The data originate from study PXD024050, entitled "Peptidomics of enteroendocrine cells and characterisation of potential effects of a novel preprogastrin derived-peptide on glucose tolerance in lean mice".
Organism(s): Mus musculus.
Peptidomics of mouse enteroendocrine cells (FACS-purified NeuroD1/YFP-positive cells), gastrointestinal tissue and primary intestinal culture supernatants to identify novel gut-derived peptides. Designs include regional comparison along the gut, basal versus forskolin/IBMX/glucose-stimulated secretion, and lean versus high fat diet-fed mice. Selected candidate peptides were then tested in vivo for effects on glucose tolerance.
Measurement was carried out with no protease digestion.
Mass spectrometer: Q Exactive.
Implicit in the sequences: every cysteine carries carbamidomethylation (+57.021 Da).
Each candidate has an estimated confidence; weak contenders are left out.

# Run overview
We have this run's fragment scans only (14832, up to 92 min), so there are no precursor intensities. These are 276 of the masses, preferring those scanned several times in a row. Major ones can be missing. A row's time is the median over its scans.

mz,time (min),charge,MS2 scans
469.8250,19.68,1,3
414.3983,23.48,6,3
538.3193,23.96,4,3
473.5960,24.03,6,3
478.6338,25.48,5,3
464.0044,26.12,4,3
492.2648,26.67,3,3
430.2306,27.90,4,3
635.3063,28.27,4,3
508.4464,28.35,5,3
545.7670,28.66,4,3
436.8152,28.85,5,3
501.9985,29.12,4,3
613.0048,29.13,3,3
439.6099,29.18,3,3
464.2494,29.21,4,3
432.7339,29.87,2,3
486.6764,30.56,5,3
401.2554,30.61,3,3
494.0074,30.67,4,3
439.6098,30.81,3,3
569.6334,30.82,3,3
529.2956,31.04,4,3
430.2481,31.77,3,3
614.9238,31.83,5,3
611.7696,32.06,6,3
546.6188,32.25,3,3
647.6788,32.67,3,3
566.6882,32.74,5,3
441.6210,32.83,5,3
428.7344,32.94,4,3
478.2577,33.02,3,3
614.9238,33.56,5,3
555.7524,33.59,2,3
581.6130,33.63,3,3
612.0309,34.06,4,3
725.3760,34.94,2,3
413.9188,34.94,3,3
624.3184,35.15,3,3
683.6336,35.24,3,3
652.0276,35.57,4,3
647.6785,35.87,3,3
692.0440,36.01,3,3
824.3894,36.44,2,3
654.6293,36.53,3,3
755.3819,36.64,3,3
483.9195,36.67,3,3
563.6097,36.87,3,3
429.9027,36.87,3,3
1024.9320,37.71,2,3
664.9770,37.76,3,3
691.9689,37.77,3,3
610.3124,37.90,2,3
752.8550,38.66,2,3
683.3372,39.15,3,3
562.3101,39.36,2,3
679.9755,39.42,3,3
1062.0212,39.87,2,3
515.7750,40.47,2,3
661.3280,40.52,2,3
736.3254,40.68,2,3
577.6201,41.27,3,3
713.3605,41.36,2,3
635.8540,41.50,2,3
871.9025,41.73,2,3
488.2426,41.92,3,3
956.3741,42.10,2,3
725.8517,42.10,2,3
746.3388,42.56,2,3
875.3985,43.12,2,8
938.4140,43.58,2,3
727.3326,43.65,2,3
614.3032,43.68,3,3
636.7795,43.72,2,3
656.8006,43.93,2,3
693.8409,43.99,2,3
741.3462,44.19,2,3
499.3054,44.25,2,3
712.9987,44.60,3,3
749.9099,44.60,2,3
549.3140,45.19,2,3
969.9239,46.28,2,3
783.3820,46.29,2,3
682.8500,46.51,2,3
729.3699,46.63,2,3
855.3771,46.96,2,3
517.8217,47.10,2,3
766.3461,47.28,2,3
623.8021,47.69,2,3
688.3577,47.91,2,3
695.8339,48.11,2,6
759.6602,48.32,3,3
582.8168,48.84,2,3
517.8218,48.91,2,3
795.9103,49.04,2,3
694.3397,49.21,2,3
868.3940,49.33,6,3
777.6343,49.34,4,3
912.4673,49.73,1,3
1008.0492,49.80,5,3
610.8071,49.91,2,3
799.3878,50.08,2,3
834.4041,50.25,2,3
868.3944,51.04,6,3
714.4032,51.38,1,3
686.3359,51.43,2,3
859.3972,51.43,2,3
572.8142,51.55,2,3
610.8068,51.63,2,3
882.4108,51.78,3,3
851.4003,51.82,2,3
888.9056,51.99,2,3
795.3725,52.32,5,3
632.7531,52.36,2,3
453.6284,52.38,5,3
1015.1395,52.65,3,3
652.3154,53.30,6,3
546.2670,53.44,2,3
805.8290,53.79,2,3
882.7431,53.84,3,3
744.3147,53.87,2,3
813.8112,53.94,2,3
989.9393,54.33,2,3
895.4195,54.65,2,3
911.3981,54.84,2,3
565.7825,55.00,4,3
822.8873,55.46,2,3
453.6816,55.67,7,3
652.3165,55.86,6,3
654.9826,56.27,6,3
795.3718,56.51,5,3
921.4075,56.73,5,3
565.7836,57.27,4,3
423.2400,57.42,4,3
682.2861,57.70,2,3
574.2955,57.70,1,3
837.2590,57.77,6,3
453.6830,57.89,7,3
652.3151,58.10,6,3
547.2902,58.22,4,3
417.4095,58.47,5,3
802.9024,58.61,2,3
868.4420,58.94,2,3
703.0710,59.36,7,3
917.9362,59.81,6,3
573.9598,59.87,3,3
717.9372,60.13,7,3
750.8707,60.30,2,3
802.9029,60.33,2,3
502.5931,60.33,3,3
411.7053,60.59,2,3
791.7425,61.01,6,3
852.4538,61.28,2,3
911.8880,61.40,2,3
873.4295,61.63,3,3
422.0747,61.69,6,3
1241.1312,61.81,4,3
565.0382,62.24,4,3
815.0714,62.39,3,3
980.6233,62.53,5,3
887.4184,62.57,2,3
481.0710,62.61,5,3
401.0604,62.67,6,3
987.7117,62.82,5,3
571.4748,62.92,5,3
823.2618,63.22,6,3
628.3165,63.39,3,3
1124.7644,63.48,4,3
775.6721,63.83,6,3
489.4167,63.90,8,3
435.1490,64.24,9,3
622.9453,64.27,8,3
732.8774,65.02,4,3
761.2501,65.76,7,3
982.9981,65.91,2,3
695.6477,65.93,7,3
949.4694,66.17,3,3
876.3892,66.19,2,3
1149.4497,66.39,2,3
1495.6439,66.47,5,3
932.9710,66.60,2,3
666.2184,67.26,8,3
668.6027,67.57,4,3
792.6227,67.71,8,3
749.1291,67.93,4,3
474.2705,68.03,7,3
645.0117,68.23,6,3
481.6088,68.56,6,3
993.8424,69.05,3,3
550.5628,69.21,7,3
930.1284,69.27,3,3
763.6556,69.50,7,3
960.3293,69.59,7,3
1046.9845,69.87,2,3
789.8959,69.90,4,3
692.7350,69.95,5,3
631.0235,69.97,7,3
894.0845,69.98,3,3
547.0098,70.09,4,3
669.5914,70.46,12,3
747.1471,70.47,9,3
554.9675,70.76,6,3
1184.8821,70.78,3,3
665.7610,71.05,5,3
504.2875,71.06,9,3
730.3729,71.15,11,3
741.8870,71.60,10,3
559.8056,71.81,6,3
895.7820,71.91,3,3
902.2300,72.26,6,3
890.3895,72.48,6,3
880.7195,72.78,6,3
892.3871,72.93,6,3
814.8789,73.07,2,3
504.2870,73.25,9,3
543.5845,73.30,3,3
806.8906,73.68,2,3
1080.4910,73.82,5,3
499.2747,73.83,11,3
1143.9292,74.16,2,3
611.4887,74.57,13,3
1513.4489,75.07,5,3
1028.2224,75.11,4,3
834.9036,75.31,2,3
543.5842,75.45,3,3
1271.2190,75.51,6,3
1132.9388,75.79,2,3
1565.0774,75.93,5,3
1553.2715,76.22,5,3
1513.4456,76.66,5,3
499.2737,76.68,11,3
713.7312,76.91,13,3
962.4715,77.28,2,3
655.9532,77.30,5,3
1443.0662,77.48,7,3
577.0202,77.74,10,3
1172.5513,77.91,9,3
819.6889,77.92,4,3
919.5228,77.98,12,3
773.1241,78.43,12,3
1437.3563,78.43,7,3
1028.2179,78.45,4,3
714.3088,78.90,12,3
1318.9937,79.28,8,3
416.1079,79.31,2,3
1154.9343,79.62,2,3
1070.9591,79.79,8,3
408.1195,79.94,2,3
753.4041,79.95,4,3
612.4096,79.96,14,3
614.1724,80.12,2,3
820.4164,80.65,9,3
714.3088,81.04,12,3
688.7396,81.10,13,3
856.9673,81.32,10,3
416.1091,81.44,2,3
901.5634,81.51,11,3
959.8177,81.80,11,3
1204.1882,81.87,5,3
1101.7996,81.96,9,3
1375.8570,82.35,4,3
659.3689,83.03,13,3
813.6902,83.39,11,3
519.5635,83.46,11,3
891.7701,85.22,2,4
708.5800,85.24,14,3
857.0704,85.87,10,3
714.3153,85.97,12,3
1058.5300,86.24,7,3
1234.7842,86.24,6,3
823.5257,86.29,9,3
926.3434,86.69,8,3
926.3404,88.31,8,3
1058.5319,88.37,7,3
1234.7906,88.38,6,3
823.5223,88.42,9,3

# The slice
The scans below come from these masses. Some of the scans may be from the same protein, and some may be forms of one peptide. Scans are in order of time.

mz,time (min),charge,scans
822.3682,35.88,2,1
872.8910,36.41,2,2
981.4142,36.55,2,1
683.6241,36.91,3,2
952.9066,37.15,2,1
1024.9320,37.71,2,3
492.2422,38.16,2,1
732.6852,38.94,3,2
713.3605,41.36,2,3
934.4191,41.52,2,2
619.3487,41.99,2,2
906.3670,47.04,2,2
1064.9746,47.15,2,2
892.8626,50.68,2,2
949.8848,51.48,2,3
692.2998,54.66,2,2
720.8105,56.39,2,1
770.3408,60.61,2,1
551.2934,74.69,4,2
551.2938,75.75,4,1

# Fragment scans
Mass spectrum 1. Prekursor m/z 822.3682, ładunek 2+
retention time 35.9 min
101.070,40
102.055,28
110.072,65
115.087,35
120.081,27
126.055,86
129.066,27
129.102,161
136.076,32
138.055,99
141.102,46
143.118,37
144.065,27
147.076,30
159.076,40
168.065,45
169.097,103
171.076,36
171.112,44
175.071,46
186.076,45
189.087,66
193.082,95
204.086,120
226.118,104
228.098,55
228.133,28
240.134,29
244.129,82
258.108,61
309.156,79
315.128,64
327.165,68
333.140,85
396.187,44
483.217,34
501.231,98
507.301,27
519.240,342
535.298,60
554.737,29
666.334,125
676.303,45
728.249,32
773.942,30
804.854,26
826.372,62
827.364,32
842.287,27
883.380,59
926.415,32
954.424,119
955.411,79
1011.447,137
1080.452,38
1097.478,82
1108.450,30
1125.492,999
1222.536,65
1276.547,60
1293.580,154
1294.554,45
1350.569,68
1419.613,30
Suggested sequence: AVINHMCGAGNPAGTSS
Chance of being right: 99%
Annotated peaks: 193.08 y2; 519.24 y6; 171.11 b2; 535.30 b5; 666.33 b6; 826.37 b7; 883.38 b8; 954.42 b9; 1011.45 b10; 1125.49 b11; 1222.54 b12; 1293.58 b13; 175.07 y2-H2O; 333.14 y4-H2O; 501.23 y6-H2O; 1108.45 b11-NH3; 554.74 b11-NH3^2; 1276.55 b13-NH3; 143.12 a2; 507.30 a5; 101.07 int. GA-CO; 129.07 int. GA; 141.10 int. PA-CO; 159.08 int. GT; 169.10 int. PA; 171.08 int. TS-H2O; 189.09 int. TS; 226.12 int. PAG; 228.13 int. IN; 327.17 int. PAGT; 110.07 immonium H

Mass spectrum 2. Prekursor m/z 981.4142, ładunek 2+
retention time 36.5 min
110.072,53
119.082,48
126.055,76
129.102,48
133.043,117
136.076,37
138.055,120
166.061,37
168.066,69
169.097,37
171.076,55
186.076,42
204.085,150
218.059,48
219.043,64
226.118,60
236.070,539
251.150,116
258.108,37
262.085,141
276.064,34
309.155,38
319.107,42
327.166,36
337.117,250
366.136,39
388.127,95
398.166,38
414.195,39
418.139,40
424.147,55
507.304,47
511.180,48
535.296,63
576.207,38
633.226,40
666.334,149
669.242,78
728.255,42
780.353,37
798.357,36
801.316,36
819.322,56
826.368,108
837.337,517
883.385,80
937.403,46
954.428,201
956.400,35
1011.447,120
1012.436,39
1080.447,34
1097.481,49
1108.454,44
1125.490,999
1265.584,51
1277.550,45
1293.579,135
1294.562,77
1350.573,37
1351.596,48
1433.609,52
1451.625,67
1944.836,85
Compared with scan 1, the neutral mass is about 318.09 Da heavier. Shared peaks include that scan's b5, b6, b7, b8, b9, b10, b11 and b13. Shifted by that mass: scan 1's y2 to 511.18 (y5 here), y6 to 837.34 (y9 here).
Suggested sequence: AVINHMCGAGNPAGTSSTCG
Chance of being right: 99%
Annotated peaks: 236.07 y2; 337.12 y3; 424.15 y4; 511.18 y5; 669.24 y7; 837.34 y9; 535.30 b5; 666.33 b6; 826.37 b7; 883.39 b8; 954.43 b9; 1011.45 b10; 1125.49 b11; 1293.58 b13; 218.06 y2-H2O; 319.11 y3-H2O; 819.32 y9-H2O; 937.40 b9-NH3; 1108.45 b11-NH3; 507.30 a5; 1265.58 a13; 169.10 int. PA; 226.12 int. PAG; 262.09 int. TC; 327.17 int. PAGT; 414.20 int. PAGTS; 110.07 immonium H; 133.04 immonium C(cam)

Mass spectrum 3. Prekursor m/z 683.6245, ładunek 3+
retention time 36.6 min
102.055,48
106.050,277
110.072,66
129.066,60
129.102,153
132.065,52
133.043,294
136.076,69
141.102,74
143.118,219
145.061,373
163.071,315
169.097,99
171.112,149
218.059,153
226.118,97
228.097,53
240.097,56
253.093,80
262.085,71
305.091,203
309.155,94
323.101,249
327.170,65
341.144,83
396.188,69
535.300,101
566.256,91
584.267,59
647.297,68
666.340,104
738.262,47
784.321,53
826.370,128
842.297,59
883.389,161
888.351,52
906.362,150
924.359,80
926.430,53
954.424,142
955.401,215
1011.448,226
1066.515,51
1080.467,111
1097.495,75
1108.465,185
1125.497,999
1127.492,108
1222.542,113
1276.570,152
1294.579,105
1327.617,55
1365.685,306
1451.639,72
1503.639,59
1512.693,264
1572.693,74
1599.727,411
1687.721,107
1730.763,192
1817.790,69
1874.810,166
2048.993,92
Against scan 2, the neutral mass is about 87.04 Da heavier. Shared peaks include that scan's b5, b6, b7, b8, b9, b10 and b11. Moved by the same mass: that scan's y2 to 323.10 (y3 here), y9 to 924.36 (y10 here).
Suggested sequence: AVINHMCGAGNPAGTSSTCGS
Chance of being right: 99%
Annotated peaks: 106.05 y1; 163.07 y2; 323.10 y3; 924.36 y10; 171.11 b2; 535.30 b5; 666.34 b6; 826.37 b7; 883.39 b8; 954.42 b9; 1011.45 b10; 1125.50 b11; 1222.54 b12; 647.30 b13^2; 1451.64 b15; 145.06 y2-H2O; 305.09 y3-H2O; 738.26 y8-H2O; 906.36 y10-H2O; 1108.47 b11-NH3; 1276.57 b13-NH3; 143.12 a2; 926.43 a9; 1097.50 a11; 129.07 int. GA; 141.10 int. PA-CO; 169.10 int. PA; 218.06 int. CG; 226.12 int. PAG; 262.09 int. TC; 110.07 immonium H; 133.04 immonium C(cam)

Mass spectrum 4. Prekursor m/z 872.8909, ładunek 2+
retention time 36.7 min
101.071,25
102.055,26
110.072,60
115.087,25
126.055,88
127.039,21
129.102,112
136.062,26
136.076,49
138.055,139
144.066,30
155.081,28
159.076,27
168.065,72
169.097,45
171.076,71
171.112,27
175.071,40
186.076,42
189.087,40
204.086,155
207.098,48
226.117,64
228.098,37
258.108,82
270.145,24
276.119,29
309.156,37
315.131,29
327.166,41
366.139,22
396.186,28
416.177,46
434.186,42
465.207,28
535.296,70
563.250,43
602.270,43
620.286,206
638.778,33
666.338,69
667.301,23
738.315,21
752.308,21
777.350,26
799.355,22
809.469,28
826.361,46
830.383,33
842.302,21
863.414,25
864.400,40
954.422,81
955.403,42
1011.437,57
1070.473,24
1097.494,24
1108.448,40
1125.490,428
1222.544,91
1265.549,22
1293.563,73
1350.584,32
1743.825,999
Relative to scan 1, the neutral mass is about 101.05 Da heavier. Recurring here: scan 1's b5, b6, b7, b9, b10, b11, b12 and b13. Moved by the same mass: scan 1's y6 to 620.29 (y7 here).
Suggested sequence: AVINHMCGAGNPAGTSST
Chance of being right: 99%
Annotated peaks: 207.10 y2; 620.29 y7; 171.11 b2; 535.30 b5; 666.34 b6; 826.36 b7; 954.42 b9; 1011.44 b10; 1125.49 b11; 563.25 b11^2; 1222.54 b12; 1293.56 b13; 1350.58 b14; 102.06 y1-H2O; 189.09 y2-H2O; 276.12 y3-H2O; 434.19 y5-H2O; 602.27 y7-H2O; 1108.45 b11-NH3; 638.78 b13-NH3^2; 667.30 b14-NH3^2; 1097.49 a11; 226.12 int. PAG; 327.17 int. PAGT; 110.07 immonium H

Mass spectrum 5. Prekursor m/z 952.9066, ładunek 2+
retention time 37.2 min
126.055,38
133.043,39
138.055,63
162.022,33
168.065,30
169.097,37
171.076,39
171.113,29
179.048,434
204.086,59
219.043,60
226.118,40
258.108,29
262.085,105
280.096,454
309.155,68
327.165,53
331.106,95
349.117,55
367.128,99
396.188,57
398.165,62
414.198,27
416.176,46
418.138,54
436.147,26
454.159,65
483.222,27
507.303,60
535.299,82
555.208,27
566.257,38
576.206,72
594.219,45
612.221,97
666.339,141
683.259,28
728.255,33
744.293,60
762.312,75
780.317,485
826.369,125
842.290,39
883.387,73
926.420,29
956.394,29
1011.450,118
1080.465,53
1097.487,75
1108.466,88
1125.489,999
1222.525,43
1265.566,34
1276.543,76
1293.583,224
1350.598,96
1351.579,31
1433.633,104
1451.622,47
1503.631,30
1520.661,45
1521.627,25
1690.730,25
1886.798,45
Relative to scan 2, this peptide measures about 57.02 Da lighter. The peaks in common include scan 2's b5, b6, b7, b8, b10, b11 and b13. Moved by the same mass: scan 2's y2 to 179.05 (y1 here), y3 to 280.10 (y2 here), y4 to 367.13 (y3 here), y5 to 454.16 (y4 here), y7 to 612.22 (y6 here).
Suggested sequence: AVINHMCGAGNPAGTSSTC
Chance of being right: 99%
Annotated peaks: 179.05 y1; 280.10 y2; 367.13 y3; 454.16 y4; 555.21 y5; 612.22 y6; 683.26 y7; 780.32 y8; 171.11 b2; 535.30 b5; 666.34 b6; 826.37 b7; 883.39 b8; 1011.45 b10; 1125.49 b11; 1293.58 b13; 1350.60 b14; 262.09 y2-H2O; 349.12 y3-H2O; 436.15 y4-H2O; 594.22 y6-H2O; 762.31 y8-H2O; 1108.47 b11-NH3; 1276.54 b13-NH3; 1433.63 b15-H2O; 1520.66 b16-H2O; 507.30 a5; 169.10 int. PA; 226.12 int. PAG; 327.17 int. PAGT; 414.20 int. PAGTS; 133.04 immonium C(cam)

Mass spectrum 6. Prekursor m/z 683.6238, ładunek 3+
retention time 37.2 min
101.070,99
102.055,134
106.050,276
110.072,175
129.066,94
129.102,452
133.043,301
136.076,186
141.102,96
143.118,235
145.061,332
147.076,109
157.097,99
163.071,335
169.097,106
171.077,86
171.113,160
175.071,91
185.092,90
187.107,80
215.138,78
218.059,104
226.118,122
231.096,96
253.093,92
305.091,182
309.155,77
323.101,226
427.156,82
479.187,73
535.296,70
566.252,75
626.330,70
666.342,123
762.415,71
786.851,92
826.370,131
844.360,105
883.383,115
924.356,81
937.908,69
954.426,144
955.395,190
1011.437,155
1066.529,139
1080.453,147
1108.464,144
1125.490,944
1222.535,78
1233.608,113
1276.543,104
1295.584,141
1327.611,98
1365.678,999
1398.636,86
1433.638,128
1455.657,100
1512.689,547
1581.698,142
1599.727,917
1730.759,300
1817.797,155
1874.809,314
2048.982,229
The same precursor as scan 3. Shared peaks include that scan's b9, b10, b11, b12, y1, y2, y3 and y10.
Suggested sequence: AVINHMCGAGNPAGTSSTCGS
Chance of being right: 99%
Annotated peaks: 106.05 y1; 163.07 y2; 323.10 y3; 924.36 y10; 171.11 b2; 535.30 b5; 666.34 b6; 826.37 b7; 883.38 b8; 954.43 b9; 1011.44 b10; 1125.49 b11; 1222.54 b12; 145.06 y2-H2O; 305.09 y3-H2O; 1108.46 b11-NH3; 1276.54 b13-NH3; 1433.64 b15-H2O; 143.12 a2; 226.12 int. PAG; 110.07 immonium H; 133.04 immonium C(cam)

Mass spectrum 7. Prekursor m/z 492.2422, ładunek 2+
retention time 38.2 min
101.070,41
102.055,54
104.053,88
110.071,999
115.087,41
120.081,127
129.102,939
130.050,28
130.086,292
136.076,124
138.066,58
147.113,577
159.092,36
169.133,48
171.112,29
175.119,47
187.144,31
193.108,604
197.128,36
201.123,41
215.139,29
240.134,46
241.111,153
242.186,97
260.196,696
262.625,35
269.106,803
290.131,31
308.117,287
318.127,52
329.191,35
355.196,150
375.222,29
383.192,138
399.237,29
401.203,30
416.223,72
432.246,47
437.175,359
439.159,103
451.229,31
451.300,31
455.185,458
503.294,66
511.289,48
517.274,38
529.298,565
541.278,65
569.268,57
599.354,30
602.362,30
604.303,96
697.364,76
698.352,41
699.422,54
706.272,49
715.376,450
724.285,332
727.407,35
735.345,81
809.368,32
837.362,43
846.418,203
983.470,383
Suggested sequence: HMWPGDIK
Chance of being right: 99%
Annotated peaks: 147.11 y1; 260.20 y2; 375.22 y3; 432.25 y4; 529.30 y5; 715.38 y6; 846.42 y7; 269.11 b2; 455.19 b3; 724.29 b6; 837.36 b7; 129.10 y1-H2O; 130.09 y1-NH3; 242.19 y2-H2O; 511.29 y5-H2O; 697.36 y6-H2O; 698.35 y6-NH3; 437.18 b3-H2O; 706.27 b6-H2O; 241.11 a2; 983.47 parent; 290.13 int. MW-CO; 318.13 int. MW; 383.19 int. PGDI; 104.05 immonium M; 110.07 immonium H; 159.09 immonium W

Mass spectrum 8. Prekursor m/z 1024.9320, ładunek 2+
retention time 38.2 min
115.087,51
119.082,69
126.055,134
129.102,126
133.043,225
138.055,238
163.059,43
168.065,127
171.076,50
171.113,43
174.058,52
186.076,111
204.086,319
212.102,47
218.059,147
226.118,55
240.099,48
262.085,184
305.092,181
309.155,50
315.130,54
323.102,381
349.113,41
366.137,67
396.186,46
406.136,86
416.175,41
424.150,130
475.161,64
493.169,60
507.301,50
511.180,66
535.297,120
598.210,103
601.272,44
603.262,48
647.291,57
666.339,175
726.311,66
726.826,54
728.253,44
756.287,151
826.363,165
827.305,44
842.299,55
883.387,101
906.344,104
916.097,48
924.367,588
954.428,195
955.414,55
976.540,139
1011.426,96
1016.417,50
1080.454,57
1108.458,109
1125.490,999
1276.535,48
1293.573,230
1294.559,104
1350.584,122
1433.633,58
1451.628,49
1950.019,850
The same neutral mass as scan 6, in a different charge state. The peaks in common include that scan's b5, b6, b7, b8, b9, b11, y3 and y10.
Suggested sequence: AVINHMCGAGNPAGTSSTCGS
Chance of being right: 99%
Annotated peaks: 323.10 y3; 424.15 y4; 511.18 y5; 598.21 y6; 756.29 y8; 827.31 y9; 924.37 y10; 171.11 b2; 535.30 b5; 666.34 b6; 826.36 b7; 883.39 b8; 954.43 b9; 1125.49 b11; 1293.57 b13; 647.29 b13^2; 1350.58 b14; 1451.63 b15; 305.09 y3-H2O; 406.14 y4-H2O; 493.17 y5-H2O; 906.34 y10-H2O; 1108.46 b11-NH3; 603.26 b12-NH3^2; 1276.54 b13-NH3; 1433.63 b15-H2O; 507.30 a5; 1016.42 parent-NH3^2; 212.10 int. NP; 218.06 int. CG; 226.12 int. PAG; 262.09 int. TC; 349.11 int. STC; 133.04 immonium C(cam)

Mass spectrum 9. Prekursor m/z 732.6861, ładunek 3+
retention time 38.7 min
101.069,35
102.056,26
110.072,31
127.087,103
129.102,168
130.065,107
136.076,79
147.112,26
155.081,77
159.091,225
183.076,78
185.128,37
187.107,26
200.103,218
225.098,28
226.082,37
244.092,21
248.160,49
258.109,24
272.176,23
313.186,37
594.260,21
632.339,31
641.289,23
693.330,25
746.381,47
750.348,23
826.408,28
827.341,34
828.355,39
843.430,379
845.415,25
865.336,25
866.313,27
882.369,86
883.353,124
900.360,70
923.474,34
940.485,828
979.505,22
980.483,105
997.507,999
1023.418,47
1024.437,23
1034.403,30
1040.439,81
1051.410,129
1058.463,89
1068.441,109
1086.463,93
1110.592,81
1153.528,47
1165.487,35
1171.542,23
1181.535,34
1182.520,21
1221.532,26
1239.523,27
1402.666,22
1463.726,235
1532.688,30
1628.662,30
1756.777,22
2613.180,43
Suggested sequence: QNGKDQNDWIGPPNNNGVTK
Chance of being right: 90%
Annotated peaks: 147.11 y1; 248.16 y2; 632.34 y6; 746.38 y7; 843.43 y8; 940.49 y9; 997.51 y10; 1110.59 y11; 1086.46 b9; 129.10 y1-H2O; 826.41 y8-NH3; 979.51 y10-H2O; 980.48 y10-NH3; 225.10 b2-H2O; 226.08 b2-NH3; 882.37 b8-H2O; 883.35 b8-NH3; 1068.44 b9-H2O; 1181.54 b10-H2O; 1182.52 b10-NH3; 1239.52 b11-NH3; 101.07 a1; 1058.46 a9; 127.09 int. GP-CO; 155.08 int. GP; 244.09 int. DQ; 594.26 int. PPNNNG; 159.09 immonium W

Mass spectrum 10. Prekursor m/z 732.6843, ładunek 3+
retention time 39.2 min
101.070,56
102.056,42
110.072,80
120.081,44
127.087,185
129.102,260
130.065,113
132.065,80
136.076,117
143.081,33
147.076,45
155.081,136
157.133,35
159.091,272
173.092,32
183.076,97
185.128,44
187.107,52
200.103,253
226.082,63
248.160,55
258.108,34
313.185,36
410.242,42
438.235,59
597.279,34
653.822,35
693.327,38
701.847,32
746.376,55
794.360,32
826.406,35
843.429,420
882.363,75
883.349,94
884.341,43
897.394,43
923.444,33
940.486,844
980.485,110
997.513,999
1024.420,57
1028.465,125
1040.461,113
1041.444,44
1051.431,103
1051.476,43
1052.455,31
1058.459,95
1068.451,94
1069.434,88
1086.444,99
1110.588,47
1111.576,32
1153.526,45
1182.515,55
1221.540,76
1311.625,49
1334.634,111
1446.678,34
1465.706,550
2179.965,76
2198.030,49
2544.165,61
The same precursor as scan 9. Recurring here: that scan's b9, y2, y7, y8, y9, y10 and y11.
Suggested sequence: QNGKDQNDWIGPPNNNGVTK
Chance of being right: 90%
Annotated peaks: 248.16 y2; 746.38 y7; 843.43 y8; 940.49 y9; 997.51 y10; 1110.59 y11; 1086.44 b9; 129.10 y1-H2O; 826.41 y8-NH3; 923.44 y9-NH3; 980.49 y10-NH3; 226.08 b2-NH3; 882.36 b8-H2O; 883.35 b8-NH3; 1068.45 b9-H2O; 1069.43 b9-NH3; 1182.52 b10-NH3; 101.07 a1; 1058.46 a9; 127.09 int. GP-CO; 155.08 int. GP; 159.09 immonium W

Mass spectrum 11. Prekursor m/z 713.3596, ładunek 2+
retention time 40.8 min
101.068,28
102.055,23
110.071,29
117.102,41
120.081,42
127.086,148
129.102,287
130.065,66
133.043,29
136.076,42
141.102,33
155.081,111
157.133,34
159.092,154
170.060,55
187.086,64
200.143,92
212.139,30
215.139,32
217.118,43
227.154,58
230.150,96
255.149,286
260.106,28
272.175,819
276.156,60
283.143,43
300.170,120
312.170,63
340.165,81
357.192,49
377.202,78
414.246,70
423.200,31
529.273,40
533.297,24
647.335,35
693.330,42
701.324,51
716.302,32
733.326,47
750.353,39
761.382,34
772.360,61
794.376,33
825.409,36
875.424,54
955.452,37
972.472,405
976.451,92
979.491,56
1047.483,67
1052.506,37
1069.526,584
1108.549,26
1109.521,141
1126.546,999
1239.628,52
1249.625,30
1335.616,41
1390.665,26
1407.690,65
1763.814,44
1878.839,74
Suggested sequence: WIGPPNNNGVTKE
Chance of being right: 99%
Annotated peaks: 276.16 y2; 377.20 y3; 533.30 y5; 647.34 y6; 761.38 y7; 875.42 y8; 972.47 y9; 1069.53 y10; 1126.55 y11; 1239.63 y12; 300.17 b2; 357.19 b3; 955.45 y9-NH3; 1052.51 y10-NH3; 1108.55 y11-H2O; 1109.52 y11-NH3; 272.18 a2; 127.09 int. GP-CO; 155.08 int. GP; 212.14 int. TK-H2O; 230.15 int. TK; 423.20 int. PPNN; 102.06 immonium E; 159.09 immonium W
Probably co-isolated: VCDNGSGLCKAGFAGDDAPRA (3+, m/z 713.32): 260.11 b2; 414.25 y4; 529.27 y5; 701.32 y7; 772.36 y8; 976.45 y10; 1047.48 y11; 1335.62 y13; 1763.81 y18; 1878.84 y19

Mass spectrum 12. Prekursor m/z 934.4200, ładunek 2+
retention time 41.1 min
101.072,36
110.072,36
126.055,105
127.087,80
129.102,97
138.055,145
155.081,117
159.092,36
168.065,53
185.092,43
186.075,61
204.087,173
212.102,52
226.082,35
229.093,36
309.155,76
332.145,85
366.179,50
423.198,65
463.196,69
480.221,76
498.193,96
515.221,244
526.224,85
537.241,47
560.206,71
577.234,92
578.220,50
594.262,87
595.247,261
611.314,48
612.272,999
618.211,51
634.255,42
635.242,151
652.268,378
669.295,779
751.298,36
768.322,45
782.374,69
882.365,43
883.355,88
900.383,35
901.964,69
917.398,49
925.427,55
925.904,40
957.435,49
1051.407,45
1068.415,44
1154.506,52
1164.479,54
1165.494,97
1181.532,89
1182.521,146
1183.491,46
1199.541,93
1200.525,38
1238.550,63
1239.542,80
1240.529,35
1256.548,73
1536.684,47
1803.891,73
Compared with scan 10, the neutral mass is about 328.21 Da lighter. Moved by the same mass: scan 10's y8 to 515.22 (y5 here), y9 to 612.27 (y6 here), y10 to 669.30 (y7 here), y11 to 782.37 (y8 here).
Suggested sequence: QNGKDQNDWIGPPNNNG
Chance of being right: 90%
Annotated peaks: 515.22 y5; 612.27 y6; 669.30 y7; 782.37 y8; 900.38 b8; 1199.54 b10; 1256.55 b11; 498.19 y5-NH3; 595.25 y6-NH3; 652.27 y7-NH3; 226.08 b2-NH3; 526.22 b5-NH3; 768.32 b7-NH3; 882.37 b8-H2O; 883.36 b8-NH3; 1181.53 b10-H2O; 1182.52 b10-NH3; 1238.55 b11-H2O; 1239.54 b11-NH3; 101.07 a1; 925.43 parent-H2O^2; 925.90 parent-NH3^2; 127.09 int. GP-CO; 155.08 int. GP; 212.10 int. PN; 229.09 int. NN; 309.16 int. PPN; 366.18 int. GPPN; 423.20 int. PPNN; 537.24 int. PPNNN; 159.09 immonium W

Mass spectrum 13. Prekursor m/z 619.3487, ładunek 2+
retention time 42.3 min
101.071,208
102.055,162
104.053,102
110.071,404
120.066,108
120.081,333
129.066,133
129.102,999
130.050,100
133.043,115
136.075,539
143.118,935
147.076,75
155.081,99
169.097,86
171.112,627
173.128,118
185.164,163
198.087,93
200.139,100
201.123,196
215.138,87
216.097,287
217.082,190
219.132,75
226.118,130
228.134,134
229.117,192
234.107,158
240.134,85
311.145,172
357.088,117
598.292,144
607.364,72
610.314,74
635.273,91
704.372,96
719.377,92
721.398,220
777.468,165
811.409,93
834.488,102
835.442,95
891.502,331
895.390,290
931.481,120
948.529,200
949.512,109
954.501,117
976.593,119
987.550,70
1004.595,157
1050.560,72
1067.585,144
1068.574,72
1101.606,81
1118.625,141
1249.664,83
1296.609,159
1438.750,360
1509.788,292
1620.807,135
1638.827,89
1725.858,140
Suggested sequence: AVLDKLHNLNT
Chance of being right: 98%
Annotated peaks: 120.07 y1; 234.11 y2; 598.29 y5; 954.50 y8; 1067.59 y9; 171.11 b2; 777.47 b7; 891.50 b8; 1004.60 b9; 1118.63 b10; 102.06 y1-H2O; 216.10 y2-H2O; 217.08 y2-NH3; 1050.56 y9-NH3; 987.55 b9-NH3; 1101.61 b10-NH3; 143.12 a2; 976.59 a9; 110.07 immonium H

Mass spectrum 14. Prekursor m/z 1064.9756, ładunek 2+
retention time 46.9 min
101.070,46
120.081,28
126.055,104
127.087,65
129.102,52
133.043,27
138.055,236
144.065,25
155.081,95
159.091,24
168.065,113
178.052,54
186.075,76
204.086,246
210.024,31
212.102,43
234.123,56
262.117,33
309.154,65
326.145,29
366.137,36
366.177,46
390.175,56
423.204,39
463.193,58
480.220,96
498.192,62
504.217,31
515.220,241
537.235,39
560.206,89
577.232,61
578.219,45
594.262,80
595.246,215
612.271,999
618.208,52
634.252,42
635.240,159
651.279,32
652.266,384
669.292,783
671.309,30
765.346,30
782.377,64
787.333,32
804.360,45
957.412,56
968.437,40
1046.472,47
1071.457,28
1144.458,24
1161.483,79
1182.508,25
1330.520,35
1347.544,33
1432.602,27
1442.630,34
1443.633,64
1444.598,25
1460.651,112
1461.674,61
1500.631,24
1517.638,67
Relative to scan 12, this peptide measures about 261.11 Da heavier. Shared peaks include that scan's y5, y6, y7 and y8. Shifted by that mass: scan 12's b8 to 1161.48 (b10 here), b10 to 1460.65 (b12 here).
Suggested sequence: NFQNGKDQNDWIGPPNNNG
Chance of being right: 99%
Annotated peaks: 515.22 y5; 612.27 y6; 669.29 y7; 782.38 y8; 262.12 b2; 390.18 b3; 504.22 b4; 804.36 b7; 1161.48 b10; 1460.65 b12; 498.19 y5-NH3; 595.25 y6-NH3; 652.27 y7-NH3; 765.35 y8-NH3; 787.33 b7-NH3; 1144.46 b10-NH3; 1442.63 b12-H2O; 1443.63 b12-NH3; 1500.63 b13-NH3; 234.12 a2; 127.09 int. GP-CO; 155.08 int. GP; 212.10 int. PN; 309.15 int. PPN; 326.15 int. PNN; 366.18 int. GPPN; 537.24 int. PPNNN; 101.07 immonium Q; 120.08 immonium F; 159.09 immonium W

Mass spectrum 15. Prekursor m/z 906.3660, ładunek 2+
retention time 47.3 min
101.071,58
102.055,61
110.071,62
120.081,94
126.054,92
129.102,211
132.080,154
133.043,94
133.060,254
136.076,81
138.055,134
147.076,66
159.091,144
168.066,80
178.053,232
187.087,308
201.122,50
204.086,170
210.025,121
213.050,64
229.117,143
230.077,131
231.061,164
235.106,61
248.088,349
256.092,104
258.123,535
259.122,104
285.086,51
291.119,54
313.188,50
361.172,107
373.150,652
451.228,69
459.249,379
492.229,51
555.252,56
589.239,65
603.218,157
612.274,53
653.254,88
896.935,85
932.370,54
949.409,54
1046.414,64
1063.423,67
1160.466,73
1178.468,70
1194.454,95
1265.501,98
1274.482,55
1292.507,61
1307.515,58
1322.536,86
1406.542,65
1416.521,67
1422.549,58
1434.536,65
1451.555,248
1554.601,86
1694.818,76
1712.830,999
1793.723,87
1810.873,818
Suggested sequence: AWDFNDNKCNGEIDN
Chance of being right: 99%
Annotated peaks: 133.06 y1; 248.09 y2; 361.17 y3; 949.41 y8; 1178.47 y10; 1292.51 y11; 1554.60 y13; 258.12 b2; 373.15 b3; 1265.50 b10; 1322.54 b11; 1451.56 b12; 230.08 y2-H2O; 231.06 y2-NH3; 932.37 y8-NH3; 1046.41 y9-NH3; 1160.47 y10-H2O; 1274.48 y11-H2O; 1422.55 y12-NH3; 653.25 b11-NH3^2; 1434.54 b12-NH3; 102.06 immonium E; 120.08 immonium F; 133.04 immonium C(cam); 159.09 immonium W

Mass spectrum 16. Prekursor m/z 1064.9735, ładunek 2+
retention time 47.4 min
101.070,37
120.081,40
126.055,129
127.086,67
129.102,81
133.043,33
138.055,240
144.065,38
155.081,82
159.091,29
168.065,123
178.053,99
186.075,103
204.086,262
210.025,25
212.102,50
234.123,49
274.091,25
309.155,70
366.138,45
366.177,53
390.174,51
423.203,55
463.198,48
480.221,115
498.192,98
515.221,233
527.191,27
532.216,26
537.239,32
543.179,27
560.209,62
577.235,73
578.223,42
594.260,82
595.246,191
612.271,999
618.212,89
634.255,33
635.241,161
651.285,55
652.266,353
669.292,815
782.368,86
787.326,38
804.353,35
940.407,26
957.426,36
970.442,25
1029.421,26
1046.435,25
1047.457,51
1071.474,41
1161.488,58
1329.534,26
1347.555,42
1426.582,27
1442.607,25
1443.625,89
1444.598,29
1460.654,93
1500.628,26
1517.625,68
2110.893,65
The same precursor as scan 14. The peaks in common include that scan's b3, b7, b10, b12, y5, y6, y7 and y8.
Suggested sequence: NFQNGKDQNDWIGPPNNNG
Chance of being right: 90%
Annotated peaks: 515.22 y5; 612.27 y6; 669.29 y7; 782.37 y8; 390.17 b3; 804.35 b7; 1161.49 b10; 1347.56 b11; 1460.65 b12; 970.44 b17^2; 498.19 y5-NH3; 595.25 y6-NH3; 652.27 y7-NH3; 787.33 b7-NH3; 1029.42 b9-NH3; 1329.53 b11-H2O; 1443.63 b12-NH3; 1500.63 b13-NH3; 234.12 a2; 127.09 int. GP-CO; 155.08 int. GP; 212.10 int. PN; 309.16 int. PPN; 366.18 int. GPPN; 537.24 int. PPNNN; 101.07 immonium Q; 120.08 immonium F; 159.09 immonium W

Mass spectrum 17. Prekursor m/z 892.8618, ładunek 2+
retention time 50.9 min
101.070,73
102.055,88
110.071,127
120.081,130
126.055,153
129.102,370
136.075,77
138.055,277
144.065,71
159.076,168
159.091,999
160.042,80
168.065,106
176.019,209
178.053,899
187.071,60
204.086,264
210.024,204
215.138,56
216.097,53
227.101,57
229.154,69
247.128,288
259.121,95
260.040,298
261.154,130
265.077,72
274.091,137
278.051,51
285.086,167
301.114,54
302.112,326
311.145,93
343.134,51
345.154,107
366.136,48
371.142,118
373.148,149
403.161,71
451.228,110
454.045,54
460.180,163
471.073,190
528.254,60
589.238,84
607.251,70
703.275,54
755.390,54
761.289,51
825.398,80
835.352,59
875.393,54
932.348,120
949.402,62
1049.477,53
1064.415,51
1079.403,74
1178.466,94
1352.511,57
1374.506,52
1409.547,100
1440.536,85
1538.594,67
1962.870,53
Suggested sequence: SAWDFNDNKCNGEID
Chance of being right: 99%
Annotated peaks: 247.13 y2; 835.35 y7; 949.40 y8; 1064.42 y9; 1178.47 y10; 159.08 b2; 345.15 b3; 460.18 b4; 607.25 b5; 1352.51 b11; 1409.55 b12; 1538.59 b13; 589.24 b5-H2O; 703.28 b6-H2O; 932.35 b8-H2O; 761.29 b13-NH3^2; 301.11 int. NGE; 373.15 int. AWD; 102.06 immonium E; 120.08 immonium F; 159.09 immonium W

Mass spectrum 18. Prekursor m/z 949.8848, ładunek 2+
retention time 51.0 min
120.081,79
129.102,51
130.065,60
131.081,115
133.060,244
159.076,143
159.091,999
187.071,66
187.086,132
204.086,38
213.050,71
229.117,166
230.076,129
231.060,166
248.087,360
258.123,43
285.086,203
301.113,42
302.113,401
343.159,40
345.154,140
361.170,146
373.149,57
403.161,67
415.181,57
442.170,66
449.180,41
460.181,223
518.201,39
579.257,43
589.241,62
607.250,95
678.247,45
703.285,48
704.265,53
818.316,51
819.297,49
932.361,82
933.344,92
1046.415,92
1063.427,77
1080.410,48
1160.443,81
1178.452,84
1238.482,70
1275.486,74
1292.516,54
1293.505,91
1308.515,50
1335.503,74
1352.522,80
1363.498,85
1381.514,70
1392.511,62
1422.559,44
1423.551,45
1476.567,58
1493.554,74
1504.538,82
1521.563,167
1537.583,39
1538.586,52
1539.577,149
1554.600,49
Relative to scan 15, the neutral mass is about 87.04 Da heavier. Recurring here: that scan's y1, y2, y3, y10, y11 and y13. Shifted by that mass: scan 15's b2 to 345.15 (b3 here), b3 to 460.18 (b4 here), b10 to 1352.52 (b11 here), b12 to 1538.59 (b13 here).
Suggested sequence: SAWDFNDNKCNGEIDN
Chance of being right: 99%
Annotated peaks: 133.06 y1; 248.09 y2; 361.17 y3; 1063.43 y9; 1178.45 y10; 1292.52 y11; 1554.60 y13; 159.08 b2; 345.15 b3; 460.18 b4; 607.25 b5; 1238.48 b10; 1352.52 b11; 1538.59 b13; 230.08 y2-H2O; 231.06 y2-NH3; 343.16 y3-H2O; 1046.42 y9-NH3; 1160.44 y10-H2O; 1275.49 y11-NH3; 1422.56 y12-NH3; 1537.58 y13-NH3; 442.17 b4-H2O; 589.24 b5-H2O; 703.29 b6-H2O; 704.27 b6-NH3; 818.32 b7-H2O; 819.30 b7-NH3; 932.36 b8-H2O; 933.34 b8-NH3; 1335.50 b11-NH3; 1392.51 b12-NH3; 1521.56 b13-NH3; 131.08 a2; 579.26 a5; 187.07 int. GE; 229.12 int. ID; 258.12 int. AW; 301.11 int. NGE; 302.11 int. WD; 373.15 int. AWD; 415.18 int. GEID; 449.18 int. WDF; 518.20 int. DNKC; 120.08 immonium F; 159.09 immonium W; 1423.55 y12-NH3+i

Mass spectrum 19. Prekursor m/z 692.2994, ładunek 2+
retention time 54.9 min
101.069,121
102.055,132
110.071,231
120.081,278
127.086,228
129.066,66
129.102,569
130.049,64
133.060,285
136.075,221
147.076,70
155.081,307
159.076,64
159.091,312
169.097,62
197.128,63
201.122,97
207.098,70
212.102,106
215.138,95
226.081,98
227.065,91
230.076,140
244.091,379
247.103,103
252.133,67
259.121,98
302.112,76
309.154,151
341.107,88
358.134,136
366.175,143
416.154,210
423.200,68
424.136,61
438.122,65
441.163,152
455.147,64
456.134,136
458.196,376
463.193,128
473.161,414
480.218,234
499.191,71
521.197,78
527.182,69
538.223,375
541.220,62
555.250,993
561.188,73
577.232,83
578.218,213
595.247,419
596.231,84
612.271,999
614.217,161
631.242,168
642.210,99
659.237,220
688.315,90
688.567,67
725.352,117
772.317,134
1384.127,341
Suggested sequence: DQNDWIGPPNNN
Chance of being right: 99%
Annotated peaks: 133.06 y1; 247.10 y2; 458.20 y4; 555.25 y5; 612.27 y6; 725.35 y7; 244.09 b2; 358.13 b3; 473.16 b4; 659.24 b5; 772.32 b6; 230.08 y2-NH3; 538.22 y5-NH3; 595.25 y6-NH3; 226.08 b2-H2O; 227.07 b2-NH3; 341.11 b3-NH3; 455.15 b4-H2O; 456.13 b4-NH3; 642.21 b5-NH3; 631.24 a5; 127.09 int. GP-CO; 155.08 int. GP; 212.10 int. PN; 252.13 int. GPP; 302.11 int. DW; 309.15 int. PPN; 366.18 int. GPPN; 416.15 int. NDW; 101.07 immonium Q; 159.09 immonium W

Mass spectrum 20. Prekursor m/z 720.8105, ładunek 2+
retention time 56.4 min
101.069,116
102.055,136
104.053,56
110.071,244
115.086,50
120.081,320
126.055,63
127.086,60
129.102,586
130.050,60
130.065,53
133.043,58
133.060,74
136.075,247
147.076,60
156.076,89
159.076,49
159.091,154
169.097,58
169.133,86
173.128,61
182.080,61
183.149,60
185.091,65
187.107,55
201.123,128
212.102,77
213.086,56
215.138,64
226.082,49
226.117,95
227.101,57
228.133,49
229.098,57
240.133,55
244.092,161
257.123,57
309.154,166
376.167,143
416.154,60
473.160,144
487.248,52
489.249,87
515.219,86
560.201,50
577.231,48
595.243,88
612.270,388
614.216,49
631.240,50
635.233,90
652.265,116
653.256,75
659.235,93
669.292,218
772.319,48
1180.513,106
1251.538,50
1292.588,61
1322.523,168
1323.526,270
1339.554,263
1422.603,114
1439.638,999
Against scan 19, this peptide measures about 57.02 Da heavier. The peaks in common include that scan's b2, b4, b5 and b6. Shifted by that mass: that scan's y4 to 515.22 (y5 here), y5 to 612.27 (y6 here), y6 to 669.29 (y7 here).
Suggested sequence: DQNDWIGPPNNNG
Chance of being right: 99%
Annotated peaks: 515.22 y5; 612.27 y6; 669.29 y7; 244.09 b2; 473.16 b4; 659.24 b5; 772.32 b6; 1251.54 b11; 595.24 y6-NH3; 652.27 y7-NH3; 226.08 b2-H2O; 631.24 a5; 309.15 int. PPN; 416.15 int. NDW; 159.09 immonium W

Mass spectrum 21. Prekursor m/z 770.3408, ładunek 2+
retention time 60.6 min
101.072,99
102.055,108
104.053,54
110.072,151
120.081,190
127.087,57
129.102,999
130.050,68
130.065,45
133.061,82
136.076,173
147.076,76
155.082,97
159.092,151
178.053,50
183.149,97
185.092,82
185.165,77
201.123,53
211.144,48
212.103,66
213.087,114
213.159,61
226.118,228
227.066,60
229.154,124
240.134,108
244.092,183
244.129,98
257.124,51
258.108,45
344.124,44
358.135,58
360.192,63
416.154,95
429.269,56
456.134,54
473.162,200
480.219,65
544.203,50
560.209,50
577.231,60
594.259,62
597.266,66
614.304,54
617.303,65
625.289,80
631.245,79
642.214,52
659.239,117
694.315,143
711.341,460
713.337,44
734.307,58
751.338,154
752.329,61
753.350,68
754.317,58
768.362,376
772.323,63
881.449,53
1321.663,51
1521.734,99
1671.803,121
Compared with scan 20, the neutral mass is about 99.06 Da heavier. The peaks in common include that scan's b2, b4, b5 and b6. Moved by the same mass: that scan's y6 to 711.34 (y7 here), y7 to 768.36 (y8 here).
Suggested sequence: DQNDWIGPPNNNGV
Chance of being right: 90%
Annotated peaks: 711.34 y7; 768.36 y8; 881.45 y9; 244.09 b2; 358.14 b3; 473.16 b4; 659.24 b5; 772.32 b6; 597.27 y6-NH3; 694.32 y7-NH3; 751.34 y8-NH3; 227.07 b2-NH3; 456.13 b4-NH3; 642.21 b5-NH3; 754.32 b6-H2O; 631.25 a5; 416.15 int. NDW; 594.26 int. PPNNNG; 101.07 immonium Q; 159.09 immonium W

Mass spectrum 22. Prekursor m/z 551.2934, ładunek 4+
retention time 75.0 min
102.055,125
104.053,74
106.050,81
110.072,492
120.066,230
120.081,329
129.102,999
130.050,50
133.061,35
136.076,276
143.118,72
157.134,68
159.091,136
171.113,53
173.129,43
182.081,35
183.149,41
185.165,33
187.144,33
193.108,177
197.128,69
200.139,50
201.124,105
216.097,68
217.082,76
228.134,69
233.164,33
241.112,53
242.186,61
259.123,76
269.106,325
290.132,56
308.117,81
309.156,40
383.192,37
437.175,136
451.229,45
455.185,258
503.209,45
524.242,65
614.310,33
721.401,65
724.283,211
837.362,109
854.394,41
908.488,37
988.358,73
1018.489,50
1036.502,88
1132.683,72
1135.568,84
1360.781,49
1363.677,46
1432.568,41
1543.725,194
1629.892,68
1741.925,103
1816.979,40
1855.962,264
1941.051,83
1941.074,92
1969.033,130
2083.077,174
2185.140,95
Against scan 13, the neutral mass is about 964.46 Da heavier. Shared peaks include that scan's y1. Moved by the same mass: scan 13's b2 to 1135.57 (b10 here), b7 to 1741.93 (b15 here), b8 to 1855.96 (b16 here), b9 to 1969.03 (b17 here), b10 to 2083.08 (b18 here).
Suggested sequence: HMWPGDIKAVLDKLHNLNT
Chance of being right: 99%
Annotated peaks: 120.07 y1; 269.11 b2; 455.19 b3; 724.28 b6; 837.36 b7; 1036.50 b9; 1135.57 b10; 1363.68 b12; 1741.93 b15; 1855.96 b16; 1969.03 b17; 2083.08 b18; 102.06 y1-H2O; 216.10 y2-H2O; 217.08 y2-NH3; 437.18 b3-H2O; 1018.49 b9-H2O; 241.11 a2; 1941.05 a17; 143.12 int. AV-CO; 171.11 int. AV; 200.14 int. KA; 228.13 int. NL; 242.19 int. IK; 383.19 int. PGDI; 104.05 immonium M; 110.07 immonium H; 159.09 immonium W

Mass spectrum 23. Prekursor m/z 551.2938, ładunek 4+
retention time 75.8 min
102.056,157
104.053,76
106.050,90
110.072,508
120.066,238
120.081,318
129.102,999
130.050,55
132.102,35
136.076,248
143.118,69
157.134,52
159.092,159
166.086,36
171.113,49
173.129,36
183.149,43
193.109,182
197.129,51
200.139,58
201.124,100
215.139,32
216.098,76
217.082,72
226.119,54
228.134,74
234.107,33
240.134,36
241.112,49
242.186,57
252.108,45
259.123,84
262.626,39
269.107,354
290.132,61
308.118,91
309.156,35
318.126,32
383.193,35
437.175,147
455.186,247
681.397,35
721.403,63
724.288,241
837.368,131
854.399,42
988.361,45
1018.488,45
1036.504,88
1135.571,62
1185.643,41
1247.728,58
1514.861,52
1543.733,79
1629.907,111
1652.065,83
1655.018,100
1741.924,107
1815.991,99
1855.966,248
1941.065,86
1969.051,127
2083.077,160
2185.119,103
The same precursor as scan 22. The peaks in common include that scan's b7, b9, b10, b15, b16, b17, b18 and y1.
Suggested sequence: HMWPGDIKAVLDKLHNLNT
Chance of being right: 99%
Annotated peaks: 120.07 y1; 234.11 y2; 269.11 b2; 455.19 b3; 724.29 b6; 837.37 b7; 1036.50 b9; 1135.57 b10; 1741.92 b15; 1855.97 b16; 1969.05 b17; 2083.08 b18; 102.06 y1-H2O; 216.10 y2-H2O; 217.08 y2-NH3; 437.18 b3-H2O; 1018.49 b9-H2O; 241.11 a2; 1941.07 a17; 143.12 int. AV-CO; 171.11 int. AV; 200.14 int. KA; 228.13 int. NL; 242.19 int. IK; 252.11 int. HN; 290.13 int. MW-CO; 318.13 int. MW; 383.19 int. PGDI; 104.05 immonium M; 110.07 immonium H; 159.09 immonium W

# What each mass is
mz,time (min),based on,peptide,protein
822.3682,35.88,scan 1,AVINHMCGAGNPAGTSS,Amy2a5
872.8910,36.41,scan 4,AVINHMCGAGNPAGTSST,Amy2a5
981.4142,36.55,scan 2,AVINHMCGAGNPAGTSSTCG,Amy2a5
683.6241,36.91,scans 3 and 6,AVINHMCGAGNPAGTSSTCGS,Amy2a5
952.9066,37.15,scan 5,AVINHMCGAGNPAGTSSTC,Amy2a5
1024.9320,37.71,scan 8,AVINHMCGAGNPAGTSSTCGS,Amy2a5
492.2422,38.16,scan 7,HMWPGDIK,Amy2a5 (or a close relative)
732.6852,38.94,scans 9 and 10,QNGKDQNDWIGPPNNNGVTK,Amy2a5
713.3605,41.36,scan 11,WIGPPNNNGVTKE,Amy2a5
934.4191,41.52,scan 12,QNGKDQNDWIGPPNNNG,Amy2a5
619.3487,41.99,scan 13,AVLDKLHNLNT,Amy2a5
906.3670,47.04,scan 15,AWDFNDNKCNGEIDN,Amy2a5
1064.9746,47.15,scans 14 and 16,NFQNGKDQNDWIGPPNNNG,Amy2a5
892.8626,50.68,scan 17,SAWDFNDNKCNGEID,Amy2a5
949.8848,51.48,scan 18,SAWDFNDNKCNGEIDN,Amy2a5
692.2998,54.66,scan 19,DQNDWIGPPNNN,Amy2a5
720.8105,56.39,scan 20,DQNDWIGPPNNNG,Amy2a5
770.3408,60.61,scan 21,DQNDWIGPPNNNGV,Amy2a5
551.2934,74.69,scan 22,HMWPGDIKAVLDKLHNLNT,Amy2a5
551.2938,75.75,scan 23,HMWPGDIKAVLDKLHNLNT,Amy2a5

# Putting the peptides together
- Scans 1, 2, 3, 4, 5, 6, 7, 8, 9, 10, 11, 12, 13, 14, 15, 16, 17, 18, 19, 20, 21, 22 and 23: 18 peptides of Pancreatic alpha-amylase 2a5 (Amy2a5, P00688). These scans cover residues 112-132, 147-162, 213-231 and 359-381 of its 508 residues. 1 of the peptides could also come from a close relative.